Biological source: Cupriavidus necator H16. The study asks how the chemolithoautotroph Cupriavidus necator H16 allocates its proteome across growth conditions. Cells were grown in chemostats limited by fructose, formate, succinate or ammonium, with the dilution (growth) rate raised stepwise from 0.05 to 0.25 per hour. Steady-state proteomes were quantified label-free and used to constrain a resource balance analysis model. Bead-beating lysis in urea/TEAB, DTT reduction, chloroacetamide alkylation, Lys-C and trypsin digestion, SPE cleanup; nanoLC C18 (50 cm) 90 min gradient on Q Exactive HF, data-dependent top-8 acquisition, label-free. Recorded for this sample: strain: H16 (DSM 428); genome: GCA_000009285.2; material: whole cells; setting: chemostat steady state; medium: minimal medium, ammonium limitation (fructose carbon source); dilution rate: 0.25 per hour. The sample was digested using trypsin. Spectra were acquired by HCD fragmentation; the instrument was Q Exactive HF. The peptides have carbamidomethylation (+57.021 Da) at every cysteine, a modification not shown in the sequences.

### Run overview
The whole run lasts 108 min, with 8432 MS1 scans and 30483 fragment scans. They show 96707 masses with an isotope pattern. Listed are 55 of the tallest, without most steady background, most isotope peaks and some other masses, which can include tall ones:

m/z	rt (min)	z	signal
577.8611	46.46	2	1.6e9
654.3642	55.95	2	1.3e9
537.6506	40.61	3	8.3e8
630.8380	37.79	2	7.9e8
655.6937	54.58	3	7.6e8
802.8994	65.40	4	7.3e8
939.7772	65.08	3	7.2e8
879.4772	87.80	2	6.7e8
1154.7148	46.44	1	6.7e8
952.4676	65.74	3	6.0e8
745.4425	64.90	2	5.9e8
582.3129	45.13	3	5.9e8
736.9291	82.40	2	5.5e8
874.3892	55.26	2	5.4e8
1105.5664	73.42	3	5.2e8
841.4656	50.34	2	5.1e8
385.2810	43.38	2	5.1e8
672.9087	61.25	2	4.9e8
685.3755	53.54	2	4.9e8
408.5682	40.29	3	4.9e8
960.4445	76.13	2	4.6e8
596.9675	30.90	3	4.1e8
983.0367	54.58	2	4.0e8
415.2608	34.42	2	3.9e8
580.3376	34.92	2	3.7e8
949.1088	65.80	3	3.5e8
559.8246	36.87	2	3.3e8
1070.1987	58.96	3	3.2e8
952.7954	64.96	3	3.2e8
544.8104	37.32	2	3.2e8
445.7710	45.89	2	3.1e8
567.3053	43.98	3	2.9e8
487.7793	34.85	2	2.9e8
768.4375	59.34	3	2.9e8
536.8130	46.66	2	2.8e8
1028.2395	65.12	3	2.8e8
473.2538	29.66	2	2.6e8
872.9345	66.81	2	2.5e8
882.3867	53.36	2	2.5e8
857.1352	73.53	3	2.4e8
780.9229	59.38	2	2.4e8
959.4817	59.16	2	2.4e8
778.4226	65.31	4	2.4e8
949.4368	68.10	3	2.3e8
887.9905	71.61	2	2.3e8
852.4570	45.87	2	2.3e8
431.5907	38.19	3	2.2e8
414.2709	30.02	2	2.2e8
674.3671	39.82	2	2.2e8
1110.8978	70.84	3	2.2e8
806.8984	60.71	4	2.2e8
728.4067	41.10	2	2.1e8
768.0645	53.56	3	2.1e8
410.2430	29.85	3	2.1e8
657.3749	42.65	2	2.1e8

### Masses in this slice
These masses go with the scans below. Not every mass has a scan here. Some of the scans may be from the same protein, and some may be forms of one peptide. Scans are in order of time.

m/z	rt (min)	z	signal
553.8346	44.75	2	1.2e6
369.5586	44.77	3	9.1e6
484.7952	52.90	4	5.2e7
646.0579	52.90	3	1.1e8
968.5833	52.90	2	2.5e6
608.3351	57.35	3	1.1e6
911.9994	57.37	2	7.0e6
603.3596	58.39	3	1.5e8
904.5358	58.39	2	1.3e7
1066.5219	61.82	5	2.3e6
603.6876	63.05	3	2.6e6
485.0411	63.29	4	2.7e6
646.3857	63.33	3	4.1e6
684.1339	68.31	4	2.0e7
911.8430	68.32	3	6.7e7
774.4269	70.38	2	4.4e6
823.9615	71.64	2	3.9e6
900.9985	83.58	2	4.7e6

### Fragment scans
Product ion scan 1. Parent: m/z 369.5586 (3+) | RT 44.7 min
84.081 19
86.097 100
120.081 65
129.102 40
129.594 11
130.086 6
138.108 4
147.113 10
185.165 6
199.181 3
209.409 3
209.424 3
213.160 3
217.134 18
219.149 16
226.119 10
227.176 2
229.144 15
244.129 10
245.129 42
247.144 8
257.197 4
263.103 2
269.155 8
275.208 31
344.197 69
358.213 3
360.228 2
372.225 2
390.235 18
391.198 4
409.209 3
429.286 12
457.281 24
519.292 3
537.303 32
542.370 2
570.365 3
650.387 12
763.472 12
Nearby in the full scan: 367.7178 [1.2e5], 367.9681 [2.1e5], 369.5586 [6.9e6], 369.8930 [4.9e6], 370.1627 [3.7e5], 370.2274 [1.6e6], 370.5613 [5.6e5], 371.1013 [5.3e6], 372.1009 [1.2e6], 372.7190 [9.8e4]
Matched peaks: 147.113 = y1 +K | 275.208 = y2 +K | 138.108 = y2^2 | 390.235 = y3 +D | 537.303 = y4 +F | 269.155 = y4^2 | 650.387 = y5 +L | 763.472 = y6 +L | 245.129 = b2 +PF | 344.197 = b3 +V | 457.281 = b4 +L | 570.365 = b5 +L | 129.102 = y1-H2O | 130.086 = y1-NH3 | 257.197 = y2-H2O | 129.594 = y2-NH3^2 | 372.225 = y3-H2O | 519.292 = y4-H2O | 217.134 = a2 | 429.286 = a4 | 542.370 = a5 | 185.165 = internal-VL-CO | 199.181 = internal-LL-CO | 213.160 = internal-VL | 219.149 = internal-FV-CO | 227.176 = internal-LL | 244.129 = internal-DK | 247.144 = internal-FV | 263.103 = internal-FD | 360.228 = internal-FVL | 391.198 = internal-FDK | 84.081 = imm(K-NH3) | 86.097 = imm(L/I) | 120.081 = imm(F)
Peptide: PFVLLFDKK 99%
Protein: Chaperonin GroEL (groEL, Q0KDR7)

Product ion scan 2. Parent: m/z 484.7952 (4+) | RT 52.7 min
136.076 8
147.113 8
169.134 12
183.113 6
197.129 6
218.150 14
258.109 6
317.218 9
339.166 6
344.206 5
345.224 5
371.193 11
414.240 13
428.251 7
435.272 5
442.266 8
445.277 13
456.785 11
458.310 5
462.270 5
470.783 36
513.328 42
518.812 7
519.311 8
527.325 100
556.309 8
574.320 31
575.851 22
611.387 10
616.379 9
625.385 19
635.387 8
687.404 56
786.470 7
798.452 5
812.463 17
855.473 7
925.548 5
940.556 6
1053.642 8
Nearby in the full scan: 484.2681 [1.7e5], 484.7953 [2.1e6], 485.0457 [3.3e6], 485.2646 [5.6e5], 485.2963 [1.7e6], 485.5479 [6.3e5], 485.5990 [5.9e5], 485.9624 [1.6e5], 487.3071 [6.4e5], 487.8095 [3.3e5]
Matched peaks: 147.113 = y1 +K | 218.150 = y2 +A | 317.218 = y3 +V | 445.277 = y4 +Q | 574.320 = y5 +E | 687.404 = y6 +L | 344.206 = y6^2 | 786.470 = y7 +V | 442.266 = y8^2 +P | 414.240 = b7^2 | 940.556 = b8 +L | 470.783 = b8^2 | 1053.642 = b9 +L | 527.325 = b9^2 | 575.851 = b10^2 +P | 625.385 = b11^2 +V | 428.251 = y4-NH3 | 556.309 = y5-H2O | 462.270 = b8-NH3^2 | 518.812 = b9-NH3^2 | 616.379 = b11-H2O^2 | 169.134 = internal-PV-CO | 197.129 = internal-PV | 258.109 = internal-EQ | 371.193 = internal-LEQ | 519.311 = b9-NH3^2 M+1
Peptide: KISNIRDLLPVLEQVAK 99%
Protein: Chaperonin GroEL (groEL, Q0KDR7)

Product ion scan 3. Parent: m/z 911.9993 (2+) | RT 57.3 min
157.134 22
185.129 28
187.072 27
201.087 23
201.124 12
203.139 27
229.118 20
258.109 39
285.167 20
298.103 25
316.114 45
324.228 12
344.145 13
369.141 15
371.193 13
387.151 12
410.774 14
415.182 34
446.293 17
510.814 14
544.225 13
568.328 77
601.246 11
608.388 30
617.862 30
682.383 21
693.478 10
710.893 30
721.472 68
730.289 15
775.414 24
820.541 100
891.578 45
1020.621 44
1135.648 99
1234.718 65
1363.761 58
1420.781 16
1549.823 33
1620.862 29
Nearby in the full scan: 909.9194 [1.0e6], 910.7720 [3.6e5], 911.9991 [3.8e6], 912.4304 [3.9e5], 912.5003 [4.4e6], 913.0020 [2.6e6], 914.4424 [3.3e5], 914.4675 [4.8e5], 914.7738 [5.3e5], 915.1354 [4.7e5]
Matched peaks: 203.139 = y2 +LA | 285.167 = b3 +AGR | 608.388 = b6 +PLL | 721.472 = b7 +I | 820.541 = b8 +V | 891.578 = b9 +A | 446.293 = b9^2 | 1020.621 = b10 +E | 510.814 = b10^2 | 1135.648 = b11 +D | 568.328 = b11^2 | 1234.718 = b12 +V | 617.862 = b12^2 | 1363.761 = b13 +E | 682.383 = b13^2 | 1420.781 = b14 +G | 710.893 = b14^2 | 1549.823 = b15 +E | 775.414 = b15^2 | 1620.862 = b16 +A | 185.129 = y2-H2O | 693.478 = a7 | 187.072 = internal-EG | 201.087 = internal-AE | 201.124 = internal-VE-CO | 229.118 = internal-VE | 258.109 = internal-GEA | 298.103 = internal-AED-H2O | 316.114 = internal-AED | 324.228 = internal-PLL | 344.145 = internal-EDV | 371.193 = internal-GEAL | 387.151 = internal-EGEA | 415.182 = internal-VAED
Peptide: AGRPLLIVAEDVEGEALA 99%
Protein: Chaperonin GroEL (groEL, Q0KDR7)

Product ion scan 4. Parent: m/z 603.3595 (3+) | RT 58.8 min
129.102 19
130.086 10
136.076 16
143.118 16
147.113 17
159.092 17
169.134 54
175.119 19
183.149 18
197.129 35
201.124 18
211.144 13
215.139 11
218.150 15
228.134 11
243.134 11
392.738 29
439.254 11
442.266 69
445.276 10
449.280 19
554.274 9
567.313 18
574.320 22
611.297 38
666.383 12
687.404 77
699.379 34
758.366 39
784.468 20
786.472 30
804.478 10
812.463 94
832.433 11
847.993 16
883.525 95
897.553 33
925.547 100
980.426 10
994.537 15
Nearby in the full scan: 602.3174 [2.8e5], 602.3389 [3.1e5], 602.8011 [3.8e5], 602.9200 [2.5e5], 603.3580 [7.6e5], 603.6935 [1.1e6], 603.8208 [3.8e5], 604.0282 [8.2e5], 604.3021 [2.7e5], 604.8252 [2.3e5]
Compared with scan 2, this peptide measures about 128.10 Da lighter. The peaks in common include that scan's y1, y2, y4, y5, y6, y7 and y8^2. Moved by the same mass: scan 2's b8 to 812.463 (b7 here), b9 to 925.547 (b8 here).
Matched peaks: 147.113 = y1 +K | 218.150 = y2 +A | 445.276 = y4 +QV | 574.320 = y5 +E | 687.404 = y6 +L | 786.472 = y7 +V | 883.525 = y8 +P | 442.266 = y8^2 | 804.478 = y14^2 | 847.993 = y15^2 +S | 201.124 = b2 +IS | 699.379 = b6 | 812.463 = b7 +L | 925.547 = b8 +L | 129.102 = y1-H2O | 130.086 = y1-NH3 | 784.468 = a7 | 897.553 = a8 | 169.134 = internal-PV-CO | 183.149 = internal-LP-CO | 197.129 = internal-PV | 211.144 = internal-LP | 215.139 = internal-LE-CO | 228.134 = internal-NI | 243.134 = internal-LE | 439.254 = internal-DLLP | 567.313 = internal-PVLEQ | 666.383 = internal-PVLEQV
Peptide: ISNIRDLLPVLEQVAK 99%
Protein: Chaperonin GroEL (groEL, Q0KDR7)

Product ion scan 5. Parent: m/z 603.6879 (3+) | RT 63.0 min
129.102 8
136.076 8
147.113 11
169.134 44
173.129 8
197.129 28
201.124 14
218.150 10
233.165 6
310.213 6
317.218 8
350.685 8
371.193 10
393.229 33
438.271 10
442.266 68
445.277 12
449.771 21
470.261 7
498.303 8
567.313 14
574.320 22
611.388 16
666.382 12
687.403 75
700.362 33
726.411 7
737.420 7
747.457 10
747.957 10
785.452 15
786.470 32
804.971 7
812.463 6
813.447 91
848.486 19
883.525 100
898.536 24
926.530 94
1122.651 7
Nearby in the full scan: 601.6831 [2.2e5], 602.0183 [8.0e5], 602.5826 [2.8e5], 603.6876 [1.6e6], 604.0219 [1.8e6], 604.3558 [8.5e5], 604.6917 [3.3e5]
Relative to scan 4, this peptide measures about 0.99 Da heavier. The peaks in common include that scan's y1, y2, y4, y5, y6, y7, y8 and y8^2. Shifted by that mass, divided by the ion's charge: that scan's b6 to 700.362, b7 to 813.447, b8 to 926.530, y14^2 to 804.971, y15^2 to 848.486.
Matched peaks: 147.113 = y1 +K | 218.150 = y2 +A | 317.218 = y3 +V | 445.277 = y4 +Q | 574.320 = y5 +E | 687.403 = y6 +L | 786.470 = y7 +V | 883.525 = y8 +P | 442.266 = y8^2 | 747.457 = y13^2 | 804.971 = y14^2 +N[Deamidated] | 848.486 = y15^2 +S | 201.124 = b2 +IS | 700.362 = b6 | 350.685 = b6^2 | 813.447 = b7 +L | 926.530 = b8 +L | 1122.651 = b10 +PV | 129.102 = y1-H2O | 173.129 = a2 | 785.452 = a7 | 898.536 = a8 | 169.134 = internal-PV-CO | 197.129 = internal-PV | 310.213 = internal-LPV | 371.193 = internal-LEQ | 470.261 = internal-VLEQ | 498.303 = internal-IRDL | 567.313 = internal-PVLEQ | 666.382 = internal-PVLEQV | 747.957 = y13^2 M+1
Peptide: ISN[Deamidated]IRDLLPVLEQVAK 98%
Protein: Chaperonin GroEL (groEL, Q0KDR7)

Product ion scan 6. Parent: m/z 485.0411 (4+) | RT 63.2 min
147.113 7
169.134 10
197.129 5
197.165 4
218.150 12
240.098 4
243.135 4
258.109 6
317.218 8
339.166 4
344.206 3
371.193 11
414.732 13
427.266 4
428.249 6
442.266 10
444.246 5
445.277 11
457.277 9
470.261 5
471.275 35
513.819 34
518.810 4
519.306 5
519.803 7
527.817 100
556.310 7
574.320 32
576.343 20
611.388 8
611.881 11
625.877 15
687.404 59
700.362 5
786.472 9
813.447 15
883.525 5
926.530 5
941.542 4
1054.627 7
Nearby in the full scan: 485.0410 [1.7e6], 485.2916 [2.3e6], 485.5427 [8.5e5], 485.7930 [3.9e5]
Relative to scan 2, this peptide measures about 0.98 Da heavier. The peaks in common include that scan's y2, y3, y4, y5, y6, y6^2, y7 and y8^2. Shifted by that mass, divided by the ion's charge: that scan's b7^2 to 414.732, b8 to 941.542, b8^2 to 471.275, b9 to 1054.627, b9^2 to 527.817.
Matched peaks: 147.113 = y1 +K | 218.150 = y2 +A | 317.218 = y3 +V | 445.277 = y4 +Q | 574.320 = y5 +E | 687.404 = y6 +L | 344.206 = y6^2 | 786.472 = y7 +V | 883.525 = y8 +P | 442.266 = y8^2 | 444.246 = b4 | 414.732 = b7^2 +IRD | 941.542 = b8 +L | 471.275 = b8^2 | 1054.627 = b9 +L | 527.817 = b9^2 | 576.343 = b10^2 +P | 625.877 = b11^2 +V | 427.266 = y4-H2O | 428.249 = y4-NH3 | 556.310 = y5-H2O | 518.810 = b9-H2O^2 | 519.306 = b9-NH3^2 | 169.134 = internal-PV-CO | 197.129 = internal-PV | 240.098 = internal-EQ-H2O | 243.135 = internal-LE | 258.109 = internal-EQ | 371.193 = internal-LEQ | 470.261 = internal-VLEQ
Peptide: KISN[Deamidated]IRDLLPVLEQVAK 95%
Protein: Chaperonin GroEL (groEL, Q0KDR7)

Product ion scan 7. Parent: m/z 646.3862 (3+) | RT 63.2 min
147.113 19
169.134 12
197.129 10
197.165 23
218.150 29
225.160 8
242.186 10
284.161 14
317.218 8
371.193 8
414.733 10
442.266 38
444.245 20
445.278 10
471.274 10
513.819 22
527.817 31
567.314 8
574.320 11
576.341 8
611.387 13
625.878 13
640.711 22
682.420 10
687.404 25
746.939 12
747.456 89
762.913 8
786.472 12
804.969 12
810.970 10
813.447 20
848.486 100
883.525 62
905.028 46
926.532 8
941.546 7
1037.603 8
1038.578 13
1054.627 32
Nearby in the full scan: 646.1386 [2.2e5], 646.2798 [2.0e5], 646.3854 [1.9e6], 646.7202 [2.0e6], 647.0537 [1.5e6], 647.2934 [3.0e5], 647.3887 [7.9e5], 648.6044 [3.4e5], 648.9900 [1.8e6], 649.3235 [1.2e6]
Same neutral mass as scan 6, in a different charge state and at about the same time. The peaks in common include that scan's y2, y3, y4, y5, y6, y7, y8 and y8^2.
Matched peaks: 147.113 = y1 +K | 218.150 = y2 +A | 317.218 = y3 +V | 445.278 = y4 +Q | 574.320 = y5 +E | 687.404 = y6 +L | 786.472 = y7 +V | 883.525 = y8 +P | 442.266 = y8^2 | 747.456 = y13^2 | 804.969 = y14^2 +N[Deamidated] | 848.486 = y15^2 +S | 905.028 = y16^2 +I | 242.186 = b2 +KI | 444.245 = b4 +SN[Deamidated] | 414.733 = b7^2 +IRD | 941.546 = b8 +L | 471.274 = b8^2 | 1054.627 = b9 +L | 527.817 = b9^2 | 576.341 = b10^2 +P | 625.878 = b11^2 +V | 682.420 = b12^2 +L | 746.939 = b13^2 +E | 810.970 = b14^2 +Q | 225.160 = b2-NH3 | 1037.603 = b9-NH3 | 640.711 = p-NH3^3 | 169.134 = internal-PV-CO | 197.129 = internal-PV | 371.193 = internal-LEQ | 567.314 = internal-PVLEQ
Peptide: KISN[Deamidated]IRDLLPVLEQVAK 99%
Protein: Chaperonin GroEL (groEL, Q0KDR7)

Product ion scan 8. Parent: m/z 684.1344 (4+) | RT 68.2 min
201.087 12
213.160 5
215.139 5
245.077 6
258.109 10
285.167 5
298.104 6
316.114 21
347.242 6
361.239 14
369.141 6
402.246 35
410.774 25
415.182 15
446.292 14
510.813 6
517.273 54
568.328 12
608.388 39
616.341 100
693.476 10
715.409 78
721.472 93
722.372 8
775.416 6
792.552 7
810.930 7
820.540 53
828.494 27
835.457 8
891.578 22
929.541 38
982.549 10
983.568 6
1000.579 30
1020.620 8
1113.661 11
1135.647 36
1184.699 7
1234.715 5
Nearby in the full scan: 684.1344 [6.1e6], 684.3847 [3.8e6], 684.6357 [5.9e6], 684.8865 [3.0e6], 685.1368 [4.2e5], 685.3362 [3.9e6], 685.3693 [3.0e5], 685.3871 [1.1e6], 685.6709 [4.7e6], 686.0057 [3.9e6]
Compared with scan 3, the neutral mass is about 910.52 Da heavier. The peaks in common include scan 3's b9, b9^2, b10, b10^2, b11, b11^2, b12 and b15^2. Shifted by that mass: scan 3's y2 to 1113.661 (y10 here).
Matched peaks: 402.246 = y3 +NIR | 517.273 = y4 +N[Deamidated] | 616.341 = y5 +V | 715.409 = y6 +V | 828.494 = y7 +L | 929.541 = y8 +T | 1000.579 = y9 +A | 1113.661 = y10 +L | 1184.699 = y11 +A | 285.167 = b3 +AGR | 608.388 = b6 +PLL | 721.472 = b7 +I | 361.239 = b7^2 | 820.540 = b8 +V | 410.774 = b8^2 | 891.578 = b9 +A | 446.292 = b9^2 | 1020.620 = b10 +E | 510.813 = b10^2 | 1135.647 = b11 +D | 568.328 = b11^2 | 1234.715 = b12 +V | 775.416 = b15^2 +EGE | 810.930 = b16^2 +A | 693.476 = a7 | 201.087 = internal-AE | 213.160 = internal-IV | 215.139 = internal-TL | 245.077 = internal-ED | 258.109 = internal-GEA | 298.104 = internal-AED-H2O | 316.114 = internal-AED | 415.182 = internal-VAED
Peptide: AGRPLLIVAEDVEGEALATLVVN[Deamidated]NIR 95%
Protein: Chaperonin GroEL (groEL, Q0KDR7)

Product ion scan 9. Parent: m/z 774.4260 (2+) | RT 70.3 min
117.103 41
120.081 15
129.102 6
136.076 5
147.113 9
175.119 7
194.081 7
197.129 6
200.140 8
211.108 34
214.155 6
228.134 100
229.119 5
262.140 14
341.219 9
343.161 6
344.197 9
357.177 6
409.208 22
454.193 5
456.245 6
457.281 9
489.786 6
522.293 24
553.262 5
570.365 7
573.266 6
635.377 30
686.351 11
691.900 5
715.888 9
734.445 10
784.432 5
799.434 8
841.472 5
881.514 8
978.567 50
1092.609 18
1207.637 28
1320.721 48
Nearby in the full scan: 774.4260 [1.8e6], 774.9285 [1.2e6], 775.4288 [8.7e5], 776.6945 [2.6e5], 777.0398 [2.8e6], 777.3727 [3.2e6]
Matched peaks: 147.113 = y1 +K | 262.140 = y2 +D | 409.208 = y3 +F | 522.293 = y4 +L | 635.377 = y5 +L | 734.445 = y6 +V | 881.514 = y7 +F | 978.567 = y8 +P | 489.786 = y8^2 | 1092.609 = y9 +N | 1207.637 = y10 +D | 1320.721 = y11 +L | 228.134 = b2 +VQ | 341.219 = b3 +L | 456.245 = b4 +D | 129.102 = y1-H2O | 715.888 = y12-H2O^2 | 211.108 = b2-NH3 | 553.262 = b5-NH3 | 200.140 = a2 | 229.119 = internal-LD | 343.161 = internal-LDN | 344.197 = internal-PFV | 357.177 = internal-QLD | 457.281 = internal-PFVL | 570.365 = internal-PFVLL | 120.081 = imm(F)
Peptide: VQLDNPFVLLFDK 99%
Protein: Chaperonin GroEL (groEL, Q0KDR7)

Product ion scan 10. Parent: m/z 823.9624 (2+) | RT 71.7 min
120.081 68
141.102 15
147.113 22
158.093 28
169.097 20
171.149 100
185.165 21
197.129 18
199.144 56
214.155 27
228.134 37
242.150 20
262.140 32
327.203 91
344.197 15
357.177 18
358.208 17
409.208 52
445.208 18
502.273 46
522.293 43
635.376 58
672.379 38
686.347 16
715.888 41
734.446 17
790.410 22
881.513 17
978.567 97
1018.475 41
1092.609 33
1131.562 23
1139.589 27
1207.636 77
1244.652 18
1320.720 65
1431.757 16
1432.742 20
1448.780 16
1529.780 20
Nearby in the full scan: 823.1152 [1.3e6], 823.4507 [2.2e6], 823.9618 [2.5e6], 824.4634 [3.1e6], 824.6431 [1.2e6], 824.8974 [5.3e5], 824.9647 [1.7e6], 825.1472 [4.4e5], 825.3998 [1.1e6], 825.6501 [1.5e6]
Against scan 9, this peptide measures about 99.07 Da heavier. Recurring here: scan 9's y4, y5, y6, y7, y8, y9, y10 and y11. Shifted by that mass: scan 9's b2 to 327.203 (b3 here).
Matched peaks: 147.113 = y1 +K | 262.140 = y2 +D | 409.208 = y3 +F | 522.293 = y4 +L | 635.376 = y5 +L | 734.446 = y6 +V | 881.513 = y7 +F | 978.567 = y8 +P | 1092.609 = y9 +N | 1207.636 = y10 +D | 1320.720 = y11 +L | 1448.780 = y12 +Q | 199.144 = b2 +VV | 327.203 = b3 +Q | 1431.757 = y12-NH3 | 715.888 = y12-H2O^2 | 171.149 = a2 | 214.155 = internal-QL-CO | 228.134 = internal-VQ | 242.150 = internal-QL | 344.197 = internal-PFV | 357.177 = internal-QLD | 120.081 = imm(F)
Peptide: VVQLDNPFVLLFDK 99%
Protein: Chaperonin GroEL (groEL, Q0KDR7)

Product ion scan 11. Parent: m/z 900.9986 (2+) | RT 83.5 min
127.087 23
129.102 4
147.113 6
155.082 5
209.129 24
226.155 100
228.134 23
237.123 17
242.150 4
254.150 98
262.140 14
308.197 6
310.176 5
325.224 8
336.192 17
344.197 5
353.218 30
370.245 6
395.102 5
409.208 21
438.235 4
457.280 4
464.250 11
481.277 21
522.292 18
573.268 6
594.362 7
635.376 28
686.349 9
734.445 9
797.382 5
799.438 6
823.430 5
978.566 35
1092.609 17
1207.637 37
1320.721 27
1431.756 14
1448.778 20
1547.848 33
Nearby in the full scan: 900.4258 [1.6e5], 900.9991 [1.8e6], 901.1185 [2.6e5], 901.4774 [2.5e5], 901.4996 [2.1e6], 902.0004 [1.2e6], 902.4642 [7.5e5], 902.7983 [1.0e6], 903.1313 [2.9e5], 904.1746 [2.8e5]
Against scan 10, the neutral mass is about 154.07 Da heavier. The peaks in common include scan 10's y4, y5, y6, y8, y9, y10, y11 and y12. Moved by the same mass: that scan's b2 to 353.218 (b3 here), b3 to 481.277 (b4 here).
Matched peaks: 147.113 = y1 +K | 262.140 = y2 +D | 409.208 = y3 +F | 522.292 = y4 +L | 635.376 = y5 +L | 734.445 = y6 +V | 978.566 = y8 +PF | 1092.609 = y9 +N | 1207.637 = y10 +D | 1320.721 = y11 +L | 1448.778 = y12 +Q | 1547.848 = y13 +V | 155.082 = b1 +[Delta:H(2)C(2)]-Q | 254.150 = b2 +V | 353.218 = b3 +V | 481.277 = b4 +Q | 594.362 = b5 +L | 823.430 = b7 +DN | 129.102 = y1-H2O | 1431.756 = y12-NH3 | 237.123 = b2-NH3 | 336.192 = b3-NH3 | 464.250 = b4-NH3 | 127.087 = a1 | 226.155 = a2 | 325.224 = a3 | 228.134 = internal-VQ | 242.150 = internal-QL | 344.197 = internal-PFV | 457.280 = internal-PFVL
Peptide: [Delta:H(2)C(2)]-QVVQLDNPFVLLFDK 75%
Protein: Chaperonin GroEL (groEL, Q0KDR7), if the peptide is right

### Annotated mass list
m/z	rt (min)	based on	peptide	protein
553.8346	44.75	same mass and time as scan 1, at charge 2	PFVLLFDKK	groEL
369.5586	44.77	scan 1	PFVLLFDKK	groEL
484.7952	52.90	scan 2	KISNIRDLLPVLEQVAK	groEL
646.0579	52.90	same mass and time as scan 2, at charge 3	KISNIRDLLPVLEQVAK	groEL
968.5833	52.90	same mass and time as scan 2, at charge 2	KISNIRDLLPVLEQVAK	groEL
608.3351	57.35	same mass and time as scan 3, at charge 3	AGRPLLIVAEDVEGEALA	groEL
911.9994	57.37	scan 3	AGRPLLIVAEDVEGEALA	groEL
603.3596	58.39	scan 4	ISNIRDLLPVLEQVAK	groEL
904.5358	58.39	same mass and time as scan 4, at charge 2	ISNIRDLLPVLEQVAK	groEL
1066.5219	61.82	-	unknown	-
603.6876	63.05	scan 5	ISN[Deamidated]IRDLLPVLEQVAK	groEL
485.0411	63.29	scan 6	KISN[Deamidated]IRDLLPVLEQVAK	groEL
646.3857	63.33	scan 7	KISN[Deamidated]IRDLLPVLEQVAK	groEL
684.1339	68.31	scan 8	AGRPLLIVAEDVEGEALATLVVN[Deamidated]NIR	groEL
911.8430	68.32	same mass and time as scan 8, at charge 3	AGRPLLIVAEDVEGEALATLVVN[Deamidated]NIR	groEL
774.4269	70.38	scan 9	VQLDNPFVLLFDK	groEL
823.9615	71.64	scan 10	VVQLDNPFVLLFDK	groEL
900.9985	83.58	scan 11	[Delta:H(2)C(2)]-QVVQLDNPFVLLFDK (uncertain)	groEL, if the peptide is right

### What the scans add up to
- Scans 1, 2, 3, 4, 5, 6, 7, 8, 9 and 10: 7 peptides of Chaperonin GroEL (groEL, Q0KDR7). These scans cover residues 212-268 of its 547 residues. Scan 11 may belong here too.